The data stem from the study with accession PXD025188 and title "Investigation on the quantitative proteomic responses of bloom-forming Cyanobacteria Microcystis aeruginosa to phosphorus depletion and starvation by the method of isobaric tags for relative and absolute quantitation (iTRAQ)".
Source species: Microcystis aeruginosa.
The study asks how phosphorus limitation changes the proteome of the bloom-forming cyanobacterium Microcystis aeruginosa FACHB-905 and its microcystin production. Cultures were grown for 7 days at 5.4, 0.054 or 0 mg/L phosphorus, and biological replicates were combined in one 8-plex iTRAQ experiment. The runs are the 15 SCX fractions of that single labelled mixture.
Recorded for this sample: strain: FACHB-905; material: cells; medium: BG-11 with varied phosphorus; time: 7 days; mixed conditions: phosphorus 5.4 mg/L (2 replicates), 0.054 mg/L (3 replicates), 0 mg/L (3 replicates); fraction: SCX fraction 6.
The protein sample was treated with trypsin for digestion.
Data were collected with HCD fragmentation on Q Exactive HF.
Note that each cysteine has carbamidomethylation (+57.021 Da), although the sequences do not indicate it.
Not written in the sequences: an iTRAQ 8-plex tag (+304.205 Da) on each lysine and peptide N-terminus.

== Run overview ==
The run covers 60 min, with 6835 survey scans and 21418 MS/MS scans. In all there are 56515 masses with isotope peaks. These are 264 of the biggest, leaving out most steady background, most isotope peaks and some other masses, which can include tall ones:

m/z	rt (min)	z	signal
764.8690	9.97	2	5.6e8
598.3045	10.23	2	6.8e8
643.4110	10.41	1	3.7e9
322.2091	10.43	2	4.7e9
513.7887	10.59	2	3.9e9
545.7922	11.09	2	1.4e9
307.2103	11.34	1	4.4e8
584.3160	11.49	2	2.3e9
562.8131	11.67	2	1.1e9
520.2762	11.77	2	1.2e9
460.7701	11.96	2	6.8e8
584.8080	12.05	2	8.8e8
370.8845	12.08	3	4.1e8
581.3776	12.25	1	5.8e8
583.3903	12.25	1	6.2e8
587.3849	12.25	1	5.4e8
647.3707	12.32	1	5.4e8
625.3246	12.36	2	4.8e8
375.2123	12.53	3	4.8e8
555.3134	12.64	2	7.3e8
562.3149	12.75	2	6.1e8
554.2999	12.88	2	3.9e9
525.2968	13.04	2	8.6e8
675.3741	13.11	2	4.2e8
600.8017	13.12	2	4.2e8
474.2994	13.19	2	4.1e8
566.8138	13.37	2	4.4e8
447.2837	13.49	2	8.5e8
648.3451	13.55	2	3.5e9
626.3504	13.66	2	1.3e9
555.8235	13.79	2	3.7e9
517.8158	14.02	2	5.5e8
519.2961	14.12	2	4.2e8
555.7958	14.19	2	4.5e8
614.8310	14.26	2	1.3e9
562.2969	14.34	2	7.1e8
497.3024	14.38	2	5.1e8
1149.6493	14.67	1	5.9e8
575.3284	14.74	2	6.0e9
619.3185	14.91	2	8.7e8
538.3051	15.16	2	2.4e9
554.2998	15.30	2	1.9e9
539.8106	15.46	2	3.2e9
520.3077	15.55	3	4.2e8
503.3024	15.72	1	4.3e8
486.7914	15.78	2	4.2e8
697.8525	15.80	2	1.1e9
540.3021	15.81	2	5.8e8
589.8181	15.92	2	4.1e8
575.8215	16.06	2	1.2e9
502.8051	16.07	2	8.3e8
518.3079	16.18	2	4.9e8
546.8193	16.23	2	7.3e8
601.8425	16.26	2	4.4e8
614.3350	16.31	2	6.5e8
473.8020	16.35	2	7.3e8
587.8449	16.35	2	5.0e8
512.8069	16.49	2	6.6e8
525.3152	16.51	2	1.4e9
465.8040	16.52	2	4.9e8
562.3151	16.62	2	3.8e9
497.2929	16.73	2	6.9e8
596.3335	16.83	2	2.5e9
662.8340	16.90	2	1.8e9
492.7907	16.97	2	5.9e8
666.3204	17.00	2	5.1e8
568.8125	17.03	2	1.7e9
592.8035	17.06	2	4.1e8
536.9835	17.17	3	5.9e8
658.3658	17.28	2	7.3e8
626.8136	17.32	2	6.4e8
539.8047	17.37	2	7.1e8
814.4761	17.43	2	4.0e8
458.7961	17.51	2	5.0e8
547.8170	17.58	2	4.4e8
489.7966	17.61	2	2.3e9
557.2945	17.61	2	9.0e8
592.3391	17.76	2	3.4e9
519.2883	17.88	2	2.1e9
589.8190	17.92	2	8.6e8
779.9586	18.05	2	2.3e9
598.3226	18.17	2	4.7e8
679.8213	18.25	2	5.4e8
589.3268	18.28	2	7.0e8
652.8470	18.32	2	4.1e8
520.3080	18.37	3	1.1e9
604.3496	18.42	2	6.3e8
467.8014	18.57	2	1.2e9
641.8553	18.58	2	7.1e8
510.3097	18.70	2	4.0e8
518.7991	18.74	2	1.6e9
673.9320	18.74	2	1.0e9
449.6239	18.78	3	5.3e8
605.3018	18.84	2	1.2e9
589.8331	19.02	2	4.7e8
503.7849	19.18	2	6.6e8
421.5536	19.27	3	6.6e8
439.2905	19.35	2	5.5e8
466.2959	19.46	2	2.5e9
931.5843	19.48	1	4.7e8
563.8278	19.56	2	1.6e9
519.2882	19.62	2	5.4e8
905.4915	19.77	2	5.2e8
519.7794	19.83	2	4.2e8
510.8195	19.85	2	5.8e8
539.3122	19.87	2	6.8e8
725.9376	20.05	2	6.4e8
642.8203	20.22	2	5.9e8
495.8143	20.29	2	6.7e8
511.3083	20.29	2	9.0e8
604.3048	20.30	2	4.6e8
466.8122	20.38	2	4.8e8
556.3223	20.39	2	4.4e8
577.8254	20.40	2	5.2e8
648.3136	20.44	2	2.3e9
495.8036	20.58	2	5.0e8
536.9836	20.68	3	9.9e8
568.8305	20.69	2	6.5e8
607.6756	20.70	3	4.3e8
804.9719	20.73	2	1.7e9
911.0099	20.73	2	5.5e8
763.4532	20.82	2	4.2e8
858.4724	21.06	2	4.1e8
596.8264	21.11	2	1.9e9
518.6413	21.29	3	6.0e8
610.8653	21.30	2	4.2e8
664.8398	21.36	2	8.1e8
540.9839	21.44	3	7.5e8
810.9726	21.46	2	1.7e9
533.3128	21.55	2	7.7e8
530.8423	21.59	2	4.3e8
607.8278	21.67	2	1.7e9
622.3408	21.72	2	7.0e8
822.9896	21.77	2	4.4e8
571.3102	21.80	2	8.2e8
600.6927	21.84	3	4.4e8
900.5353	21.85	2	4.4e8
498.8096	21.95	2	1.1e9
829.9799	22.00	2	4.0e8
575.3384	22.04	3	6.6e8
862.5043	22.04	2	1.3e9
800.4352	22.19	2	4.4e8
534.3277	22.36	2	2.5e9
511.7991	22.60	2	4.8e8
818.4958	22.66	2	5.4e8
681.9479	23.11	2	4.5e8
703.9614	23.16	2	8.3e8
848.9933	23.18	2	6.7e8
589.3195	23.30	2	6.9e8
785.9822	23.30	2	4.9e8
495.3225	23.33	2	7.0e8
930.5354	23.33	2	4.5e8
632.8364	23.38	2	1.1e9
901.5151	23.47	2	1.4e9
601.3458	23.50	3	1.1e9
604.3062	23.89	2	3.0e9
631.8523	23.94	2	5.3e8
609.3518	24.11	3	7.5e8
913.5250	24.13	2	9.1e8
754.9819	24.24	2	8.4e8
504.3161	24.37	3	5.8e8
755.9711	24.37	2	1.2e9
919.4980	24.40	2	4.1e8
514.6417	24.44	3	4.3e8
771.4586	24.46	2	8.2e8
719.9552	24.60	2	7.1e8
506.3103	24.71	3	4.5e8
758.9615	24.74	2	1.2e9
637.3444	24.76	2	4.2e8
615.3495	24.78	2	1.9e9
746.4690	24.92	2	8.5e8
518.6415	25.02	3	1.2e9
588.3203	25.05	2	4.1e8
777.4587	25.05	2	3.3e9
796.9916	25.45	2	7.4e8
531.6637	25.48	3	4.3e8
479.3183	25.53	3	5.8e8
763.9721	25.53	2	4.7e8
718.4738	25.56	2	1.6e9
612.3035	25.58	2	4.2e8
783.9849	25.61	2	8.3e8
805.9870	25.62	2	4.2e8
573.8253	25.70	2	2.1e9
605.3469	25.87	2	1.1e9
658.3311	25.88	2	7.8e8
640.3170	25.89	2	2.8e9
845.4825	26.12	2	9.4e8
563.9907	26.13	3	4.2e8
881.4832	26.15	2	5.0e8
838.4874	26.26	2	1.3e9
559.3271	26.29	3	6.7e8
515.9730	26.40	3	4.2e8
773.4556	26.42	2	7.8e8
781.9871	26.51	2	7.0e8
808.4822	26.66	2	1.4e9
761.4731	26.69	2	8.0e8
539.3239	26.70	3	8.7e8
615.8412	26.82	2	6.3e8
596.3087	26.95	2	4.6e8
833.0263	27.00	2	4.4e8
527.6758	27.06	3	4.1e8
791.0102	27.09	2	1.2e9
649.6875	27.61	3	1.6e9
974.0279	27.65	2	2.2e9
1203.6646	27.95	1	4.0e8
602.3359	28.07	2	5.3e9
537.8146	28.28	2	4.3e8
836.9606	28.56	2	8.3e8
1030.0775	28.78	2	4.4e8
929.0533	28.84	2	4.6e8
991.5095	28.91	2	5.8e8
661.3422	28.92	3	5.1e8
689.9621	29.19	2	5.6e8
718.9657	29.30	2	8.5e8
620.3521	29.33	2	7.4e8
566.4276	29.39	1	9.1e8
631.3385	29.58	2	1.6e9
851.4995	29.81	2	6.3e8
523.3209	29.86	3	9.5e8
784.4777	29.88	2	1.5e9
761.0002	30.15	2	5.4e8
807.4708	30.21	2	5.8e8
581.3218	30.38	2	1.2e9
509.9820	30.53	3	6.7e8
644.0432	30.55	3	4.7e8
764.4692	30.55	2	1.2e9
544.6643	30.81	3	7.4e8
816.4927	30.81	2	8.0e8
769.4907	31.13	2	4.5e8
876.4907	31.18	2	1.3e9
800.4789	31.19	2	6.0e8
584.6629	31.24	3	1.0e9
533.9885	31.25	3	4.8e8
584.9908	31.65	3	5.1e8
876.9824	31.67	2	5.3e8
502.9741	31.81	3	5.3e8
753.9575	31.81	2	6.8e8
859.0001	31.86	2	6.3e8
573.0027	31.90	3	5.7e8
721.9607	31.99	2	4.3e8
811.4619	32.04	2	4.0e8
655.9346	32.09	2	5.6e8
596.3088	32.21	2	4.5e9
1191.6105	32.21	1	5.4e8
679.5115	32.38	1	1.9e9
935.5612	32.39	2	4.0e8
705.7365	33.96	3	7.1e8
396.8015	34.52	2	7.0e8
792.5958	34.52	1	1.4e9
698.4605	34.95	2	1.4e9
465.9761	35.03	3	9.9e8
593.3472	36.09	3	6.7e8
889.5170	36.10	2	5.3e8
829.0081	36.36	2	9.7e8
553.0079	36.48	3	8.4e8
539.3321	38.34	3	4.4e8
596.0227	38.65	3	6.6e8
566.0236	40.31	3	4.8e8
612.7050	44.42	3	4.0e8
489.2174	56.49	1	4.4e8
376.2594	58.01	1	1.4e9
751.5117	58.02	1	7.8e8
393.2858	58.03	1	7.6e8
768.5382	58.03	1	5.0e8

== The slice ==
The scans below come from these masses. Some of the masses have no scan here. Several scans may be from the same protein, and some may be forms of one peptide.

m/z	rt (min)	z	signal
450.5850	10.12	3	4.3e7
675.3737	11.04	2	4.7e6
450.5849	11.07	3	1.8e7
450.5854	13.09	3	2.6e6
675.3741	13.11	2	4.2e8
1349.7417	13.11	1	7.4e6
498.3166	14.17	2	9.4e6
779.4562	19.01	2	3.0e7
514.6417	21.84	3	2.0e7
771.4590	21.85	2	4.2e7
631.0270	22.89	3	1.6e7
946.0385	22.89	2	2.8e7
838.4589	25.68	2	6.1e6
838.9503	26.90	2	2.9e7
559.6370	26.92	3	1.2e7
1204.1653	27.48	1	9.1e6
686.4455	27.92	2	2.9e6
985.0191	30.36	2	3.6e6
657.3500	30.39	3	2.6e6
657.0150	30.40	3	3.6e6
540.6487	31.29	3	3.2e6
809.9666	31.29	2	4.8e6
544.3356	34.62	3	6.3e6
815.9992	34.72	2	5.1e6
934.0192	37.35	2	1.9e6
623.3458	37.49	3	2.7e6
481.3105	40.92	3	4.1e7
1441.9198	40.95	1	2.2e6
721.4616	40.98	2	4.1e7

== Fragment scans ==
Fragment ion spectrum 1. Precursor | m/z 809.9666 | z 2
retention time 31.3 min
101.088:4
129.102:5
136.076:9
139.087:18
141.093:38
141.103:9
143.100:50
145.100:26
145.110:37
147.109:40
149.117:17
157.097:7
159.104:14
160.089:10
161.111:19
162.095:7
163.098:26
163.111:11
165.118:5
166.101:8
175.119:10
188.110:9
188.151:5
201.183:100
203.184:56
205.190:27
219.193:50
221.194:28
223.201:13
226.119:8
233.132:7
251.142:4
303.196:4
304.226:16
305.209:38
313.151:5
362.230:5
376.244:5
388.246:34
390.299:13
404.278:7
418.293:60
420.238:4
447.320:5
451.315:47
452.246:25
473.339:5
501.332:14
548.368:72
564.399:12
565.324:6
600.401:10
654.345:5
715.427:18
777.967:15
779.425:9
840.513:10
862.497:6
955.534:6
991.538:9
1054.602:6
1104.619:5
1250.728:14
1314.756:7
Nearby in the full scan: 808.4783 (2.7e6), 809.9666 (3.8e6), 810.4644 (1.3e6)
Peaks accounted for: [(451.32, "y1"), (305.21, "whole tag"), (452.25, "b1"), (715.43, "b4-CH4SO"), (777.97, "p-CH4SO(2+)"), (501.33, "b2-CH4SO"), (564.40, "y2"), (840.51, "y4"), (600.40, "b3-CH4SO"), (779.43, "b4"), (991.54, "b6-CH4SO"), (565.32, "b2"), (955.53, "y5"), (862.50, "b5-CH4SO"), (1054.60, "y6"), (1104.62, "b7-CH4SO")]
First choice: M[Oxidation]IVDFELK
P(correct): 90%
Other contenders: none
Source protein: Uncharacterized protein (MAE_58380, B0JIV2)

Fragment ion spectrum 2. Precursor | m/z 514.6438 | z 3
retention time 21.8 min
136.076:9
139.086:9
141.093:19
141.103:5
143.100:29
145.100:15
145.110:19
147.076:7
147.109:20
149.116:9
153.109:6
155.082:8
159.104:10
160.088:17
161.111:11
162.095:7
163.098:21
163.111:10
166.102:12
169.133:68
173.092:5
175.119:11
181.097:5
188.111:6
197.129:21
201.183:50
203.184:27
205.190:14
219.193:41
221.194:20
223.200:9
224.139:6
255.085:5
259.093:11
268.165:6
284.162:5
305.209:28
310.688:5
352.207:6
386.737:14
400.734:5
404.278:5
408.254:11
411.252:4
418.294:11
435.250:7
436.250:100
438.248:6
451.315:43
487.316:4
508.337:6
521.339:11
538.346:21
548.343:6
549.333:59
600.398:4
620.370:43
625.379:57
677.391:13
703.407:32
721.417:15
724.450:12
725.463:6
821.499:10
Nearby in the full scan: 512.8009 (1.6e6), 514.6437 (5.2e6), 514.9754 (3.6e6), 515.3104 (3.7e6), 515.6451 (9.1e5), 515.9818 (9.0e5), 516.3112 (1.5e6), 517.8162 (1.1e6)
Peaks accounted for: [(436.25, "b1"), (549.33, "b2"), (625.38, "y3"), (620.37, "b3"), (451.32, "y1"), (703.41, "b4-H2O"), (305.21, "whole tag"), (538.35, "y2"), (721.42, "b4"), (724.45, "y4"), (408.25, "a1"), (521.34, "a2"), (821.50, "y5"), (411.25, "y5(2+)")]
First choice: MIATPVSSK
P(correct): 99%
Other contenders: none
Source protein: Glycosyl hydrolase family 57 (MAE_57810, B0JI41)

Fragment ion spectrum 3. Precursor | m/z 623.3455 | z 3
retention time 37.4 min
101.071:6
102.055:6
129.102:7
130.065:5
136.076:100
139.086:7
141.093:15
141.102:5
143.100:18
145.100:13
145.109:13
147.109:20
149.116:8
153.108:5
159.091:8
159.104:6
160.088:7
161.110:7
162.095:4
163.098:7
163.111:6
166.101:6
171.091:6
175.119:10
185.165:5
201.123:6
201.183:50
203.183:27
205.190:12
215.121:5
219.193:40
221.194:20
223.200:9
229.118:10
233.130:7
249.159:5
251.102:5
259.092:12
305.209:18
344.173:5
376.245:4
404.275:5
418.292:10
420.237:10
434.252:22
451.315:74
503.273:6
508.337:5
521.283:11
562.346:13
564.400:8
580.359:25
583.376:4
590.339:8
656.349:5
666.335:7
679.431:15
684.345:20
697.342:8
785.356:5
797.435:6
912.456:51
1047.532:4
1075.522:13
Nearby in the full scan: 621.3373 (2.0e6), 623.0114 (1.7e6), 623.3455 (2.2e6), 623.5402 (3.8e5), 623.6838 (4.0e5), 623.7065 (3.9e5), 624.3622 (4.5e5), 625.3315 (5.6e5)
Peaks accounted for: [(136.08, "Imm-Y"), (451.32, "y1"), (912.46, "b5"), (580.36, "y2"), (434.25, "b1"), (684.35, "b3"), (305.21, "whole tag"), (679.43, "y3"), (1075.52, "b6"), (562.35, "y2-H2O"), (521.28, "b2"), (229.12, "int(ID)"), (666.34, "b3-H2O"), (201.12, "int(ID-CO)"), (503.27, "b2-H2O"), (102.06, "Imm-E"), (797.44, "b4"), (251.10, "int(SY)"), (656.35, "a3")]
First choice: ESYIDYLVEK selected as M+1
P(correct): 99%
Other contenders: none
Source protein: Uncharacterized protein (MAE_15750, B0JV63)

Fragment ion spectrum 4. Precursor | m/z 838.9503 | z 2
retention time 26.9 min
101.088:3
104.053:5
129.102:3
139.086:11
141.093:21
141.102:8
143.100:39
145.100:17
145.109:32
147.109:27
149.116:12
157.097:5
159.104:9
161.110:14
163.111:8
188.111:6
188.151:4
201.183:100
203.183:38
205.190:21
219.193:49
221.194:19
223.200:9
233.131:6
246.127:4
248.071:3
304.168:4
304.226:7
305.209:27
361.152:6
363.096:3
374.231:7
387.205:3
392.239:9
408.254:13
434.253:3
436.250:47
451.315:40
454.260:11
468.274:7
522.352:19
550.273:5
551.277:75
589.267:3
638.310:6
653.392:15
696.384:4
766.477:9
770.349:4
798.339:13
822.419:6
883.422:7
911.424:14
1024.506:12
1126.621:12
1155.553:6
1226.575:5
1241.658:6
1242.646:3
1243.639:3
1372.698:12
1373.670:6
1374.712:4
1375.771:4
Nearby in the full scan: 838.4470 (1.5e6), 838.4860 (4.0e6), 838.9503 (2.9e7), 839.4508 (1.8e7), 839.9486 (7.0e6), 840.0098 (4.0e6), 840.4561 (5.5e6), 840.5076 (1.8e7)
Peaks accounted for: [(551.28, "b2"), (436.25, "b1"), (451.32, "y1"), (305.21, "whole tag"), (522.35, "y2"), (653.39, "y3"), (911.42, "b5"), (798.34, "b4"), (408.25, "a1"), (1126.62, "y7"), (1024.51, "b6"), (766.48, "y4"), (883.42, "a5"), (638.31, "b3"), (1241.66, "y8"), (361.15, "int(SCI)"), (1155.55, "b7"), (104.05, "Imm-M"), (1226.58, "b8"), (770.35, "a4"), (363.10, "int(N[Deamidated]SC)"), (387.21, "int(CIL)")]
First choice: MN[Deamidated]SCILMAK
P(correct): 99%
Other contenders: none
Source protein: Single-stranded DNA-binding protein (MAE_37950, B0JPP3)

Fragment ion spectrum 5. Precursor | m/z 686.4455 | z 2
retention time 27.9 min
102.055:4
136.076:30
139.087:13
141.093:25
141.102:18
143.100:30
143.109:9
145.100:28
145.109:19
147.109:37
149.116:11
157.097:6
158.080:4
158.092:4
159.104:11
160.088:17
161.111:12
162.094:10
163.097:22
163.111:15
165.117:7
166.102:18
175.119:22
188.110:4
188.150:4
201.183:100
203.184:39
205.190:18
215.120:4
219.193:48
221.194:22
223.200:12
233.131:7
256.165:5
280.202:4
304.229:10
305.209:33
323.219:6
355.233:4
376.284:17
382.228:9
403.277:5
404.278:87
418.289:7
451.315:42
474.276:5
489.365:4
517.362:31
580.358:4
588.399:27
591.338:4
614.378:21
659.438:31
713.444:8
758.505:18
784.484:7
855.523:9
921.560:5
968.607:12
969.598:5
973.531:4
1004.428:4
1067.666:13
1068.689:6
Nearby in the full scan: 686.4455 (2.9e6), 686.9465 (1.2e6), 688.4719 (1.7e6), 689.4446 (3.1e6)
Peaks accounted for: [(404.28, "b1"), (451.32, "y1"), (305.21, "whole tag"), (517.36, "b2"), (136.08, "Imm-Y"), (614.38, "y2"), (758.51, "b5"), (376.28, "a1"), (968.61, "y6"), (855.52, "y5"), (921.56, "b6"), (489.37, "a2"), (355.23, "int(LGLA)")]
First choice: VLGLAYK
P(correct): 40%
Other contenders: other, probability 60%
Source protein: Cation-transporting P-type ATPase (MAE_37470, B0JNY9), if the peptide is right

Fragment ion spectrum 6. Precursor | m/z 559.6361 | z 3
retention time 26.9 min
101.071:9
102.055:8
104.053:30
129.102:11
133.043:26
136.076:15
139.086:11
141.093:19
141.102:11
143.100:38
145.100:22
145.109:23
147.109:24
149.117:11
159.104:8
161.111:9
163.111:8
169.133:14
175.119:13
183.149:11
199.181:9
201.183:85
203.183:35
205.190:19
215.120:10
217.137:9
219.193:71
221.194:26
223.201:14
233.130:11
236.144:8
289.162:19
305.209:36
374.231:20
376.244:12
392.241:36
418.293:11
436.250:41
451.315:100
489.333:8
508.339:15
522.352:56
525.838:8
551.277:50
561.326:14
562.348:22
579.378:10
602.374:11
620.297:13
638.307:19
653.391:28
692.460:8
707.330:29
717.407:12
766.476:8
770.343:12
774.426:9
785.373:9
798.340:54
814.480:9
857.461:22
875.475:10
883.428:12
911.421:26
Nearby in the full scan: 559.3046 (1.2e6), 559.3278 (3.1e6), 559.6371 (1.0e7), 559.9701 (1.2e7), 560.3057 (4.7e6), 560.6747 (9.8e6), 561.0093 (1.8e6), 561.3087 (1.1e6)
Same neutral mass as scan 4, at another charge and at about the same time. Shared peaks include scan 4's b2, b3, b4, b5, y1, y2, y3 and y4.
Peaks accounted for: [(451.32, "y1"), (522.35, "y2"), (798.34, "b4"), (551.28, "b2"), (436.25, "b1"), (305.21, "whole tag"), (104.05, "Imm-M"), (653.39, "y3"), (911.42, "b5"), (133.04, "Imm-C(cam)"), (638.31, "b3"), (620.30, "b3-H2O"), (770.34, "a4"), (883.43, "a5"), (766.48, "y4")]
First choice: MN[Deamidated]SCILMAK
P(correct): 99%
Other contenders: none
Source protein: Single-stranded DNA-binding protein (MAE_37950, B0JPP3)

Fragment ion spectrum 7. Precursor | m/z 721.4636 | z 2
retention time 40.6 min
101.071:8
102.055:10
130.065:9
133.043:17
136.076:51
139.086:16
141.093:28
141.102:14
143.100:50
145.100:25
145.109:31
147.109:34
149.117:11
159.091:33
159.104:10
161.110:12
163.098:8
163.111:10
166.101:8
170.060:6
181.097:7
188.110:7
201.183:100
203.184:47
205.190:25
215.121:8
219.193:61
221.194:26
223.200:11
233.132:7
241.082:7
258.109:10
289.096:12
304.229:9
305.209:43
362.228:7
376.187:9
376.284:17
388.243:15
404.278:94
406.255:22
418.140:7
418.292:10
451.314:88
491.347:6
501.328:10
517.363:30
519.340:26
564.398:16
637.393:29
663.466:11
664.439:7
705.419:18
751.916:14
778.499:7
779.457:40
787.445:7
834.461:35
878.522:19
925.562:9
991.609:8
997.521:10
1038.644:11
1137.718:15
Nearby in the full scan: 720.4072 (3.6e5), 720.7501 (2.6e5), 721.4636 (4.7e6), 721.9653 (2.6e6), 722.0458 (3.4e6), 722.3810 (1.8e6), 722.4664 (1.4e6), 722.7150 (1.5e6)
Peaks accounted for: [(404.28, "b1"), (451.31, "y1"), (305.21, "whole tag"), (779.46, "b4"), (517.36, "b2"), (878.52, "b5"), (376.28, "a1"), (564.40, "y2"), (1038.64, "y6"), (663.47, "y3"), (925.56, "y5"), (376.19, "int(LFD)"), (991.61, "b6"), (664.44, "b3"), (778.50, "y4")]
First choice: VLFDVLK
P(correct): 99%
Other contenders: none
Source protein: Putative oxidoreductase (MAE_11790, B0JSV7)

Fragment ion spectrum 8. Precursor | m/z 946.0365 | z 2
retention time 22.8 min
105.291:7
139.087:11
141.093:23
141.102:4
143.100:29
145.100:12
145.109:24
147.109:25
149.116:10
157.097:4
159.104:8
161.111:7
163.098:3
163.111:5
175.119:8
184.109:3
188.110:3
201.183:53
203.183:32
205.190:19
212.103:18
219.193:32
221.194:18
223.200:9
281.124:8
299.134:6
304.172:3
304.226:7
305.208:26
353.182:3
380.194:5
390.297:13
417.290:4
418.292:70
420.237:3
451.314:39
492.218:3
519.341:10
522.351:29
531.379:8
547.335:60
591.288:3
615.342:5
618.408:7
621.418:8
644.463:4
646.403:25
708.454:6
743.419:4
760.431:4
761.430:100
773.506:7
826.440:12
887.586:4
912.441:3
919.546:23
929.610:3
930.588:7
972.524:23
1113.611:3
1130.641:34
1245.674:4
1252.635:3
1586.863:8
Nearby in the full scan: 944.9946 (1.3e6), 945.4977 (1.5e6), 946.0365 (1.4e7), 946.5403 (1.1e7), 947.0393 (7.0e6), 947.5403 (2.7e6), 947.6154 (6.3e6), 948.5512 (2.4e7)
Peaks accounted for: [(418.29, "b1"), (547.34, "b2"), (451.31, "y1"), (522.35, "y2"), (305.21, "whole tag"), (390.30, "a1"), (519.34, "a2"), (621.42, "y3"), (708.45, "y4"), (1252.64, "b9-H2O")]
First choice: IESGYETVSVAK
P(correct): 99%
Other contenders: none
Source protein: DUF1517 domain-containing protein (MAE_45330, B0JTQ2)

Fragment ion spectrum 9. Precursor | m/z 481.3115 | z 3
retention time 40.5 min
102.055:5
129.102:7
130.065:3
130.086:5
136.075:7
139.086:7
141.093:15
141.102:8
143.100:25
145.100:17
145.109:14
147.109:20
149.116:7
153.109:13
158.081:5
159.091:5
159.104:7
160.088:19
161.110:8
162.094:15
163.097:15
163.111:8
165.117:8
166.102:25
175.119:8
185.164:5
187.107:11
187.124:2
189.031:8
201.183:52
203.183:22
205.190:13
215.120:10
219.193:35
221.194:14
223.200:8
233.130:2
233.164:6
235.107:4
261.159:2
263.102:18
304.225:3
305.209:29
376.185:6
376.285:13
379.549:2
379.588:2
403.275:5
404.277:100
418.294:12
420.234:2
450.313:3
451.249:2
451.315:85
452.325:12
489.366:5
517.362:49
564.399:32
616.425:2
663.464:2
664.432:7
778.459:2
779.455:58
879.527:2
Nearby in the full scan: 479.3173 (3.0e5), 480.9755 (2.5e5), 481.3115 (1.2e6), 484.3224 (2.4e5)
The same neutral mass as scan 7, in a different charge state and at about the same time. The peaks in common include that scan's b1, b2, b3, b4, y1, y2 and y3.
Peaks accounted for: [(404.28, "b1"), (451.32, "y1"), (779.46, "b4"), (517.36, "b2"), (564.40, "y2"), (305.21, "whole tag"), (376.29, "a1"), (664.43, "b3"), (376.19, "int(LFD)"), (489.37, "a2"), (663.46, "y3")]
First choice: VLFDVLK
P(correct): 98%
Other contenders: none
Source protein: Putative oxidoreductase (MAE_11790, B0JSV7)

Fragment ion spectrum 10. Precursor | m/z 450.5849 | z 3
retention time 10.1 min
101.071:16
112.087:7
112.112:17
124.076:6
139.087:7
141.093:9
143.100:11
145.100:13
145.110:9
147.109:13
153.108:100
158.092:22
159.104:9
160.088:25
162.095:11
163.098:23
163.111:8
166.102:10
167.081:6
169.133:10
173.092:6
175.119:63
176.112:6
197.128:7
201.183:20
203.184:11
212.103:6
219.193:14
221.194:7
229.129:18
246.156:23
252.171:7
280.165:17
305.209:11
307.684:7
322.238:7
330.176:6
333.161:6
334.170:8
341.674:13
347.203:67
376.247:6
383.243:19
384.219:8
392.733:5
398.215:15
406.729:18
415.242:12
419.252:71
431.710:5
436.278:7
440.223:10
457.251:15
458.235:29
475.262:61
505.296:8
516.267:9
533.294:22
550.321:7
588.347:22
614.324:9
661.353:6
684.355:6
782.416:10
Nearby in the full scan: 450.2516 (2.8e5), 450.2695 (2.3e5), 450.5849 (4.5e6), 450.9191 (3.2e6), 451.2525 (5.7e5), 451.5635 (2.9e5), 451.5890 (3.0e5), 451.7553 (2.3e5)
Peaks accounted for: [(419.25, "b1"), (347.20, "y3"), (175.12, "y1"), (475.26, "y4"), (458.24, "y4-NH3"), (246.16, "y2"), (533.29, "b2"), (158.09, "y1-NH3"), (588.35, "y5"), (229.13, "y2-NH3"), (101.07, "Imm-Q"), (457.25, "y4-H2O"), (516.27, "b2-NH3"), (112.09, "Imm-R-NH3"), (330.18, "y3-NH3"), (661.35, "b3"), (173.09, "int(TA)")]
First choice: NNQTLQTAR
P(correct): 99%
Other contenders: none
Source protein: Outer membrane efflux protein (MAE_14730, B0JUA7)

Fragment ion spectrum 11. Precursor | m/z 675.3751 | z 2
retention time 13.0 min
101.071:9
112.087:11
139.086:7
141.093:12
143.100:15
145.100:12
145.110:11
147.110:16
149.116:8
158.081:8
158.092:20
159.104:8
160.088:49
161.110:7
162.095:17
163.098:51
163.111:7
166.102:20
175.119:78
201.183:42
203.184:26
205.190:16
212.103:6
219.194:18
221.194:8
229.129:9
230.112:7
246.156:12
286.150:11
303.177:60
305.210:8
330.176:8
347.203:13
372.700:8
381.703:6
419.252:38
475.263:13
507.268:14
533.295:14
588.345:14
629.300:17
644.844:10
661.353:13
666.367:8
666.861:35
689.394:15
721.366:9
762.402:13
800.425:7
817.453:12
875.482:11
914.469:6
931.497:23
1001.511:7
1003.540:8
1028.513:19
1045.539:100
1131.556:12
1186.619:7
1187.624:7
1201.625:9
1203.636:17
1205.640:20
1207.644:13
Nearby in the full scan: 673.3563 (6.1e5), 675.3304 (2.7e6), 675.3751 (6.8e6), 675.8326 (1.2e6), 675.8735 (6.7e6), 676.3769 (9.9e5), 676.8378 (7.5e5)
Same neutral mass as scan 10, in a different charge state, but 3 min later. Shared peaks include that scan's b1, b2, b3, y1, y2, y3, y4 and y5.
Peaks accounted for: [(175.12, "y1"), (419.25, "b1"), (666.86, "p-NH3(2+)"), (931.50, "y8"), (158.09, "y1-NH3"), (689.39, "y6"), (588.35, "y5"), (533.30, "b2"), (475.26, "y4"), (762.40, "b4"), (347.20, "y3"), (661.35, "b3"), (817.45, "y7"), (246.16, "y2"), (112.09, "Imm-R-NH3"), (875.48, "b5"), (229.13, "y2-NH3"), (101.07, "Imm-Q"), (1003.54, "b6"), (330.18, "y3-NH3"), (666.37, "p-H2O(2+)"), (305.21, "whole tag"), (800.43, "y7-NH3"), (914.47, "y8-NH3")]
First choice: NNQTLQTAR
P(correct): 99%
Other contenders: none
Source protein: Outer membrane efflux protein (MAE_14730, B0JUA7)

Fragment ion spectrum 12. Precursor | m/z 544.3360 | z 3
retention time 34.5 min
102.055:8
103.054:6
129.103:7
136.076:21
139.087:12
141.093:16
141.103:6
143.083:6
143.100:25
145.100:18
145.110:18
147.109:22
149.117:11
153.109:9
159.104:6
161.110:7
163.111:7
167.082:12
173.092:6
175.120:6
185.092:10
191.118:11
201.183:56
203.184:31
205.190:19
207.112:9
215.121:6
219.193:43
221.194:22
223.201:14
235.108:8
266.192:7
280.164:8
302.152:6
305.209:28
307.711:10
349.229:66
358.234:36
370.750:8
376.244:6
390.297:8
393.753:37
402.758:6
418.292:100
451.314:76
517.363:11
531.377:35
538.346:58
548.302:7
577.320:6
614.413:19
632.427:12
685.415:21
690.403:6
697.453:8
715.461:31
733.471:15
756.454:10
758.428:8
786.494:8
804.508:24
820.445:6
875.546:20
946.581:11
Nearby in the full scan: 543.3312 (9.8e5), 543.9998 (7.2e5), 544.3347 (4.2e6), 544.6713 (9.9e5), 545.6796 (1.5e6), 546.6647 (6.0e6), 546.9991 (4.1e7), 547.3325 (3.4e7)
Peaks accounted for: [(418.29, "b1"), (451.31, "y1"), (538.35, "y2"), (531.38, "b2"), (715.46, "b4-H2O"), (305.21, "whole tag"), (804.51, "b5"), (685.42, "y3"), (875.55, "b6"), (614.41, "b3-H2O"), (733.47, "b4"), (632.43, "b3"), (946.58, "b7"), (756.45, "y4"), (390.30, "a1"), (786.49, "b5-H2O")]
First choice: LLTTAAAFSK
P(correct): 99%
Other contenders: none
Source protein: D-alanyl-D-alanine carboxypeptidase/D-alanyl-D-alanine-endopeptidase (dacB, B0JUK1)

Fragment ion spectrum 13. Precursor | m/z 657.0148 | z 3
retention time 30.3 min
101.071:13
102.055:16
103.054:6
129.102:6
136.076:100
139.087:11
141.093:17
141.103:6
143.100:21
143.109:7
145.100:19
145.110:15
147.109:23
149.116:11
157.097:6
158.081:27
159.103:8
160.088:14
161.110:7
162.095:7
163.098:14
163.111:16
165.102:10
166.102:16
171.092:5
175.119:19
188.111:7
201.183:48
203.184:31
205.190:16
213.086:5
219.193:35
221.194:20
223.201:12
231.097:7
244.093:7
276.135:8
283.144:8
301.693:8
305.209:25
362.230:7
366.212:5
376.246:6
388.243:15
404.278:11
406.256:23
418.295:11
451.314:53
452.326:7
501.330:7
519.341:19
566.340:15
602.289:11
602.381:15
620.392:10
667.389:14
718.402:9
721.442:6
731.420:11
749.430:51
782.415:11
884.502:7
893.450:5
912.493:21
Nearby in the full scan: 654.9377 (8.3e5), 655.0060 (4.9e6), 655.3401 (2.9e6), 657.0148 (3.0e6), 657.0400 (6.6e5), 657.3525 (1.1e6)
Peaks accounted for: [(136.08, "Imm-Y"), (451.31, "y1"), (749.43, "b4"), (305.21, "whole tag"), (406.26, "b1"), (912.49, "b5"), (519.34, "b2"), (102.06, "Imm-E"), (602.38, "b3-H2O"), (566.34, "y2"), (667.39, "y3"), (101.07, "Imm-Q"), (602.29, "y7-NH3(2+)"), (731.42, "b4-H2O"), (782.42, "y4"), (620.39, "b3"), (884.50, "a5"), (501.33, "b2-H2O"), (893.45, "y5-NH3")]
First choice: TITEYFQDTDK
P(correct): 99%
Other contenders: none
Source protein: Uncharacterized protein (MAE_15750, B0JV63)

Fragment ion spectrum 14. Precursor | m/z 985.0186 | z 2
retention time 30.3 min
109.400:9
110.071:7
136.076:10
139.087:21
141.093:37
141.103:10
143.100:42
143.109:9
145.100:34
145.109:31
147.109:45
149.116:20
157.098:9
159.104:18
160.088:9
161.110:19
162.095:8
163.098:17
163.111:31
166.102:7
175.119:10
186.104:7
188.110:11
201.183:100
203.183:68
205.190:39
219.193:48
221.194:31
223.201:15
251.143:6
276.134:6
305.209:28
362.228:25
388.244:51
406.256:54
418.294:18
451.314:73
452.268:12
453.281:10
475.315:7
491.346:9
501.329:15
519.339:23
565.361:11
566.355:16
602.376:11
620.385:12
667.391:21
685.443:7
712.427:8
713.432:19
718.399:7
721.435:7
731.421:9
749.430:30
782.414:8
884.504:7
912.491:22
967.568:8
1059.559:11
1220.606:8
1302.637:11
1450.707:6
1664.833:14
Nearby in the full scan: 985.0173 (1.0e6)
The same neutral mass as scan 13, at another charge and at about the same time. Recurring here: scan 13's b1, b2, b3, b4, b5, y1, y3 and y4.
Peaks accounted for: [(451.31, "y1"), (406.26, "b1"), (749.43, "b4"), (305.21, "whole tag"), (519.34, "b2"), (912.49, "b5"), (667.39, "y3"), (566.36, "y2"), (501.33, "b2-H2O"), (620.39, "b3"), (1059.56, "b6"), (1302.64, "b8"), (602.38, "b3-H2O"), (136.08, "Imm-Y"), (491.35, "a2"), (731.42, "b4-H2O"), (782.41, "y4"), (1220.61, "y7"), (721.44, "a4"), (1450.71, "y9")]
First choice: TITEYFQDTDK
P(correct): 99%
Other contenders: none
Source protein: Uncharacterized protein (MAE_15750, B0JV63)

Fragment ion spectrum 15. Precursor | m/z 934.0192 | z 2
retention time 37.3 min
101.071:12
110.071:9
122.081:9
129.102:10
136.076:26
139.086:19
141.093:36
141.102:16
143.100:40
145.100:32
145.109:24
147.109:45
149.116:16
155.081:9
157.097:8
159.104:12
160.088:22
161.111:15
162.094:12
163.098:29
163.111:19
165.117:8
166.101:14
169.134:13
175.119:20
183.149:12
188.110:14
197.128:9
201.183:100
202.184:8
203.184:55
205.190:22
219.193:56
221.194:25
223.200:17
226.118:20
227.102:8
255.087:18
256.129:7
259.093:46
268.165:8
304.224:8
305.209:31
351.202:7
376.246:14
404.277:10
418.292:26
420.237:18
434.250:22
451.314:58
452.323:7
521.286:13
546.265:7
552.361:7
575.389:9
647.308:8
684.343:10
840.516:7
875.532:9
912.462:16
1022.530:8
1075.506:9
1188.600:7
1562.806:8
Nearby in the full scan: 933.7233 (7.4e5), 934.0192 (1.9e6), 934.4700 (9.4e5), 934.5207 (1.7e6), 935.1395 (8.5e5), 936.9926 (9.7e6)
Peaks accounted for: [(451.31, "y1"), (305.21, "whole tag"), (136.08, "Imm-Y"), (434.25, "b1"), (912.46, "b5"), (521.29, "b2"), (684.34, "b3"), (1075.51, "b6"), (1188.60, "b7")]
First choice: ESYIDYLVEK
P(correct): 80%
Other contenders: other, probability 20%
Source protein: Uncharacterized protein (MAE_15750, B0JV63), if the peptide is right

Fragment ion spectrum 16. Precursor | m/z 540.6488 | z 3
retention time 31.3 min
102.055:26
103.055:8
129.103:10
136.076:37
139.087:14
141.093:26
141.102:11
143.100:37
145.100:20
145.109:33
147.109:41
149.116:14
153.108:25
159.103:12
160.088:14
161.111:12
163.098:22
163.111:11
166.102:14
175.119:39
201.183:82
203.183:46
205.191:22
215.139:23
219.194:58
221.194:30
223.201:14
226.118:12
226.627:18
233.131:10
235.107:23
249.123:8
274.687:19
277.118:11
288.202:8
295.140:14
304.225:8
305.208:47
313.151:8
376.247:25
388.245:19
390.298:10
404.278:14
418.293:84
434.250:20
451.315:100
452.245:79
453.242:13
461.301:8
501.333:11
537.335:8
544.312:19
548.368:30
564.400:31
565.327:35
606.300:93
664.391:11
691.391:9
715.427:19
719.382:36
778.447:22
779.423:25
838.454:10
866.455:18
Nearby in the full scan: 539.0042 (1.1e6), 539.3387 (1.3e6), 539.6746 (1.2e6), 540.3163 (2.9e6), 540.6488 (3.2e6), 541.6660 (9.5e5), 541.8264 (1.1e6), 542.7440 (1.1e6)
Peaks accounted for: [(451.32, "y1"), (452.25, "b1"), (305.21, "whole tag"), (565.33, "b2"), (564.40, "y2"), (102.06, "Imm-E"), (779.42, "b4"), (715.43, "b4-CH4SO"), (664.39, "b3"), (501.33, "b2-CH4SO"), (537.34, "a2")]
First choice: M[Oxidation]IVDFELK selected as M+1
P(correct): 99%
Other contenders: none
Source protein: Uncharacterized protein (MAE_58380, B0JIV2)

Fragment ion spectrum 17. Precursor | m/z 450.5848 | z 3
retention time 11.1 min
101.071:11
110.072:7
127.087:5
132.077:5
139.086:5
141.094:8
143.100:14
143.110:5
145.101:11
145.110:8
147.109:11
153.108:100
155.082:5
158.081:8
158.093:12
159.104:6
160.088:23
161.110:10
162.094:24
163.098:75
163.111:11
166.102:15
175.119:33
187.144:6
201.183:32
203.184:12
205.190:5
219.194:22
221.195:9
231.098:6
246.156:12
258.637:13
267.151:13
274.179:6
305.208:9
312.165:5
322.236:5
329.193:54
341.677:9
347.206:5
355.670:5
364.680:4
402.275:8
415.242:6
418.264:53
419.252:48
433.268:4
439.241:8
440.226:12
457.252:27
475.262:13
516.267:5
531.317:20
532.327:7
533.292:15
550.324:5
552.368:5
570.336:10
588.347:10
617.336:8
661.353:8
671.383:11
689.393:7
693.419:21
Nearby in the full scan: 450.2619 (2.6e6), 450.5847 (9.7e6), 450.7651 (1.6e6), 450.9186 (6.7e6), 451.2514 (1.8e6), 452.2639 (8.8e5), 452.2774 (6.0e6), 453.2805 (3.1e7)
Same precursor as scan 10. Recurring here: that scan's b1, b2, b3, y1, y2, y3, y4 and y5.
Peaks accounted for: [(329.19, "y3-H2O"), (419.25, "b1"), (175.12, "y1"), (457.25, "y4-H2O"), (533.29, "b2"), (475.26, "y4"), (158.09, "y1-NH3"), (246.16, "y2"), (671.38, "y6-H2O"), (101.07, "Imm-Q"), (570.34, "y5-H2O"), (588.35, "y5"), (661.35, "b3"), (689.39, "y6"), (347.21, "y3"), (516.27, "b2-NH3")]
First choice: NNQTLQTAR
P(correct): 99%
Other contenders: none
Source protein: Outer membrane efflux protein (MAE_14730, B0JUA7)

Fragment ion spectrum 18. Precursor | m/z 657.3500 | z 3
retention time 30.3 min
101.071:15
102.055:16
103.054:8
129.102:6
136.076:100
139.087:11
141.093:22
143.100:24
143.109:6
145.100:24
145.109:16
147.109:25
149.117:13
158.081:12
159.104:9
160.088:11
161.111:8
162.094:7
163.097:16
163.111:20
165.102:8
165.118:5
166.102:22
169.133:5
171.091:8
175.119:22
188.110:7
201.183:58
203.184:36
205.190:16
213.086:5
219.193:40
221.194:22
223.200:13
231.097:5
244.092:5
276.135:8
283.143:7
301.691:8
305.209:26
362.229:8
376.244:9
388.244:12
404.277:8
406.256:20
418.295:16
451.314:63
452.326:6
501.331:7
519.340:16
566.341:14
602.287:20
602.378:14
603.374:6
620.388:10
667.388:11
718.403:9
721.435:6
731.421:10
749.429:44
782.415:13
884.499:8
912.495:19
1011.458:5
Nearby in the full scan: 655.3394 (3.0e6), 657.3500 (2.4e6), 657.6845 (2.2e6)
Peaks accounted for: [(136.08, "Imm-Y"), (451.31, "y1"), (749.43, "b4"), (305.21, "whole tag"), (406.26, "b1"), (602.29, "y7-NH3(2+)"), (912.50, "b5"), (519.34, "b2"), (102.06, "Imm-E"), (101.07, "Imm-Q"), (566.34, "y2"), (602.38, "b3-H2O"), (782.42, "y4"), (667.39, "y3"), (731.42, "b4-H2O"), (620.39, "b3"), (884.50, "a5"), (501.33, "b2-H2O"), (721.44, "a4")]
First choice: TITEYFQDTDK selected as M+1
P(correct): 99%
Other contenders: none
Source protein: Uncharacterized protein (MAE_15750, B0JV63)

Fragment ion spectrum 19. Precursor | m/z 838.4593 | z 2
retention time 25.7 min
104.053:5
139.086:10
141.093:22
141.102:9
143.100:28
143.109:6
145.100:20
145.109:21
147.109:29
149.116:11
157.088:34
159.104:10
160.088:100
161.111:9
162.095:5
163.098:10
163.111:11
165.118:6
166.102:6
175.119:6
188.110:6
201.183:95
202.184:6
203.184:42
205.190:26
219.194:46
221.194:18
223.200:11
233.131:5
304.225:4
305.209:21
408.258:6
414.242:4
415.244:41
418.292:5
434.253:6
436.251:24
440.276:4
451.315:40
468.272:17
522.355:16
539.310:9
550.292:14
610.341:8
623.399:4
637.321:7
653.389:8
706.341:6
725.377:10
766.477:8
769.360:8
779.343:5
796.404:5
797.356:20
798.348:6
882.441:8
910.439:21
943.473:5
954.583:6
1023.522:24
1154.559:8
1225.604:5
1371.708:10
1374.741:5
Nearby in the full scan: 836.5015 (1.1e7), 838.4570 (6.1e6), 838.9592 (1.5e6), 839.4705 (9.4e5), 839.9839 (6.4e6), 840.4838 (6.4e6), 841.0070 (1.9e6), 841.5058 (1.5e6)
Compared with scan 4, this peptide measures about 0.98 Da lighter. The peaks in common include scan 4's b1, y1, y2, y3 and y4. Shifted by that mass: scan 4's b2 to 550.29, b3 to 637.32, b4 to 797.36, b5 to 910.44, b6 to 1023.52.
Peaks accounted for: [(451.32, "y1"), (436.25, "b1"), (1023.52, "b6"), (305.21, "whole tag"), (910.44, "b5"), (797.36, "b4"), (522.36, "y2"), (550.29, "b2"), (766.48, "y4"), (653.39, "y3"), (882.44, "a5"), (769.36, "a4"), (1154.56, "b7"), (637.32, "b3"), (408.26, "a1"), (1225.60, "b8"), (104.05, "Imm-M"), (779.34, "b4-H2O")]
First choice: MNSCILMAK
P(correct): 99%
Other contenders: none
Source protein: Single-stranded DNA-binding protein (MAE_37950, B0JPP3)

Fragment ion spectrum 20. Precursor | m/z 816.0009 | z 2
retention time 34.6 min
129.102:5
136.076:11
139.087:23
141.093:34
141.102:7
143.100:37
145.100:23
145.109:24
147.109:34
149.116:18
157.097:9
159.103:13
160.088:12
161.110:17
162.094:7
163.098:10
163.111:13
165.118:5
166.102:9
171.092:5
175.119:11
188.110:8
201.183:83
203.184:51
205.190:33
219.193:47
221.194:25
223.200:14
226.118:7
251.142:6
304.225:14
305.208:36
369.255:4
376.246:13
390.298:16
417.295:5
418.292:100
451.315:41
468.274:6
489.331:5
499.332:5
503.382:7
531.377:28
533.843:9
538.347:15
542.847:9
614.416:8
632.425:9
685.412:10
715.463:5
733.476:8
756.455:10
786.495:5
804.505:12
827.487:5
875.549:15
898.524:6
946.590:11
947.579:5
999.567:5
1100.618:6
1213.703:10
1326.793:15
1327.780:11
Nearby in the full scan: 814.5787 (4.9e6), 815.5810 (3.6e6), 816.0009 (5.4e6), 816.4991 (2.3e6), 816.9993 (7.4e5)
The same neutral mass as scan 12, at another charge and at about the same time. The peaks in common include that scan's b4, b5, b6, b7, y1, y2, y3 and y4.
Peaks accounted for: [(418.29, "b1"), (451.32, "y1"), (305.21, "whole tag"), (531.38, "b2"), (390.30, "a1"), (538.35, "y2"), (875.55, "b6"), (804.51, "b5"), (946.59, "b7"), (756.46, "y4"), (685.41, "y3"), (1213.70, "y9"), (632.43, "b3"), (733.48, "b4"), (614.42, "b3-H2O"), (503.38, "a2"), (898.52, "y6"), (1100.62, "y8"), (999.57, "y7"), (827.49, "y5"), (715.46, "b4-H2O"), (786.50, "b5-H2O")]
First choice: LLTTAAAFSK
P(correct): 99%
Other contenders: none
Source protein: D-alanyl-D-alanine carboxypeptidase/D-alanyl-D-alanine-endopeptidase (dacB, B0JUK1)

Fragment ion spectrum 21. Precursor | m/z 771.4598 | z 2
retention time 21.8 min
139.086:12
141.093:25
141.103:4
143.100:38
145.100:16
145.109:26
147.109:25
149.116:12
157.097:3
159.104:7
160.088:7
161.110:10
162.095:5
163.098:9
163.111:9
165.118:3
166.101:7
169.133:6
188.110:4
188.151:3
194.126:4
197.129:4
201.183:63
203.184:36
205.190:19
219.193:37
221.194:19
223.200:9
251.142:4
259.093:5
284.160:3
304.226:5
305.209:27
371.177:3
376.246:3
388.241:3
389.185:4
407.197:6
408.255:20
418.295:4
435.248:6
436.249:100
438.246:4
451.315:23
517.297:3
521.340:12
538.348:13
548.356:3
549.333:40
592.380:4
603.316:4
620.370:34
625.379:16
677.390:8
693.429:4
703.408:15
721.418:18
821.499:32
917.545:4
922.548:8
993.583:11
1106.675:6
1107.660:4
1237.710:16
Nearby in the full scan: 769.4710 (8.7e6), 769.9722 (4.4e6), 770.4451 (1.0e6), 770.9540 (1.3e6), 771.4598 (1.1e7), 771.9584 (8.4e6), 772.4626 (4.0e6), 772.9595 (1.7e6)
The same neutral mass as scan 2, in a different charge state and at about the same time. Recurring here: scan 2's b1, b2, b3, b4, y1, y2, y3 and y5.
Peaks accounted for: [(436.25, "b1"), (549.33, "b2"), (620.37, "b3"), (821.50, "y5"), (305.21, "whole tag"), (451.32, "y1"), (408.26, "a1"), (721.42, "b4"), (625.38, "y3"), (703.41, "b4-H2O"), (538.35, "y2"), (521.34, "a2"), (993.58, "y7"), (922.55, "y6"), (1106.68, "y8"), (592.38, "a3"), (917.55, "b6"), (284.16, "int(PVS)")]
First choice: MIATPVSSK
P(correct): 99%
Other contenders: none
Source protein: Glycosyl hydrolase family 57 (MAE_57810, B0JI41)

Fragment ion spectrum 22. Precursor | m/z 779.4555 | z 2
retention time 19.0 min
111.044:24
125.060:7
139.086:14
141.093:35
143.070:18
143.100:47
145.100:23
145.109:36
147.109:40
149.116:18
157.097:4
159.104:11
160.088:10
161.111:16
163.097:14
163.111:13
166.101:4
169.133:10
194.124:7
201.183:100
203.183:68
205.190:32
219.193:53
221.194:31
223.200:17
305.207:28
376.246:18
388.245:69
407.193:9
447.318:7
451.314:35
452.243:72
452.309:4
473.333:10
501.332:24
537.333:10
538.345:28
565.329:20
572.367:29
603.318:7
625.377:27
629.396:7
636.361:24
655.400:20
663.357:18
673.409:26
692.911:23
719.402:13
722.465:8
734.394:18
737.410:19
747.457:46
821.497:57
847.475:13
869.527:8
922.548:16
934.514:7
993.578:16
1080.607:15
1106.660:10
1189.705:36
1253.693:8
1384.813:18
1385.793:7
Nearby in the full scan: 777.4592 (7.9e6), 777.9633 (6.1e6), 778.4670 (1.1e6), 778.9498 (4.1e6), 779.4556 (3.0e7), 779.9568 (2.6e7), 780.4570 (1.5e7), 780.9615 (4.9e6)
Against scan 2, the neutral mass is about 15.99 Da heavier. The peaks in common include scan 2's y1, y2, y3 and y5. Moved by the same mass: that scan's b1 to 452.24, b2 to 565.33, b3 to 636.36, b4 to 737.41.
Peaks accounted for: [(452.24, "b1"), (821.50, "y5"), (747.46, "p-CH4SO(2+)"), (451.31, "y1"), (572.37, "b3-CH4SO"), (305.21, "whole tag"), (538.35, "y2"), (625.38, "y3"), (673.41, "b4-CH4SO"), (501.33, "b2-CH4SO"), (636.36, "b3"), (565.33, "b2"), (737.41, "b4"), (993.58, "y7"), (922.55, "y6"), (719.40, "b4-H2O"), (537.33, "a2"), (1106.66, "y8"), (869.53, "b6-CH4SO")]
First choice: M[Oxidation]IATPVSSK
P(correct): 99%
Other contenders: none
Source protein: Glycosyl hydrolase family 57 (MAE_57810, B0JI41)

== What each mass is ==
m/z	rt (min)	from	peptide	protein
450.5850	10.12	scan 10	NNQTLQTAR	Outer membrane efflux protein (B0JUA7)
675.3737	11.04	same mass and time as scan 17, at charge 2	NNQTLQTAR	Outer membrane efflux protein (B0JUA7)
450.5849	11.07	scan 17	NNQTLQTAR	Outer membrane efflux protein (B0JUA7)
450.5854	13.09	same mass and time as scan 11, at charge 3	NNQTLQTAR	Outer membrane efflux protein (B0JUA7)
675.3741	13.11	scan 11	NNQTLQTAR	Outer membrane efflux protein (B0JUA7)
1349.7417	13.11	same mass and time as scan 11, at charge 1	NNQTLQTAR	Outer membrane efflux protein (B0JUA7)
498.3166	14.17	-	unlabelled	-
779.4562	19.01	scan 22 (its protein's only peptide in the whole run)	M[Oxidation]IATPVSSK	Glycosyl hydrolase family 57 (B0JI41) (rests on one peptide)
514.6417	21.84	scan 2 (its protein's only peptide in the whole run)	MIATPVSSK	Glycosyl hydrolase family 57 (B0JI41) (rests on one peptide)
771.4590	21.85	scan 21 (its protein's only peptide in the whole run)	MIATPVSSK	Glycosyl hydrolase family 57 (B0JI41) (rests on one peptide)
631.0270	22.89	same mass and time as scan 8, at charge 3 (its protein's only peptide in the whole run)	IESGYETVSVAK	DUF1517 domain-containing protein (B0JTQ2) (rests on one peptide)
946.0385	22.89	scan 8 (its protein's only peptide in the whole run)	IESGYETVSVAK	DUF1517 domain-containing protein (B0JTQ2) (rests on one peptide)
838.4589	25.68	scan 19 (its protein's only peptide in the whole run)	MNSCILMAK	Single-stranded DNA-binding protein (B0JPP3) (rests on one peptide)
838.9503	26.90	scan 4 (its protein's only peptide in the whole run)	MN[Deamidated]SCILMAK	Single-stranded DNA-binding protein (B0JPP3) (rests on one peptide)
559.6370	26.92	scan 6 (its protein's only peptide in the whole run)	MN[Deamidated]SCILMAK	Single-stranded DNA-binding protein (B0JPP3) (rests on one peptide)
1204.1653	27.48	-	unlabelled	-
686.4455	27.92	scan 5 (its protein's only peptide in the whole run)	VLGLAYK (only a guess)	Cation-transporting P-type ATPase (B0JNY9), if the peptide is right (rests on one peptide)
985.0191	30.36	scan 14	TITEYFQDTDK	Uncharacterized protein (B0JV63)
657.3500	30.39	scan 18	TITEYFQDTDK selected as M+1	Uncharacterized protein (B0JV63)
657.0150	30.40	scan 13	TITEYFQDTDK	Uncharacterized protein (B0JV63)
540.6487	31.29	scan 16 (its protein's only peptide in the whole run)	M[Oxidation]IVDFELK selected as M+1	Uncharacterized protein (B0JIV2) (rests on one peptide)
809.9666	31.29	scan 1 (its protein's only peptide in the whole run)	M[Oxidation]IVDFELK	Uncharacterized protein (B0JIV2) (rests on one peptide)
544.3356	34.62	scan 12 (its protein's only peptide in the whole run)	LLTTAAAFSK	dacB (rests on one peptide)
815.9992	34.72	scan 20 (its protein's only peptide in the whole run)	LLTTAAAFSK	dacB (rests on one peptide)
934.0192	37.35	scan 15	ESYIDYLVEK (uncertain)	Uncharacterized protein (B0JV63), if the peptide is right
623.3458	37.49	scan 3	ESYIDYLVEK selected as M+1	Uncharacterized protein (B0JV63)
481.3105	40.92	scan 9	VLFDVLK	Putative oxidoreductase (B0JSV7)
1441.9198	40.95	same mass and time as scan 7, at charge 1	VLFDVLK	Putative oxidoreductase (B0JSV7)
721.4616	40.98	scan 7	VLFDVLK	Putative oxidoreductase (B0JSV7)

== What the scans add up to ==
- Scans 3, 13, 14 and 18: 2 peptides of Uncharacterized protein (MAE_15750, B0JV63). These scans cover residues 170-180 and 309-318 of its 320 residues. Scan 15 may belong here too.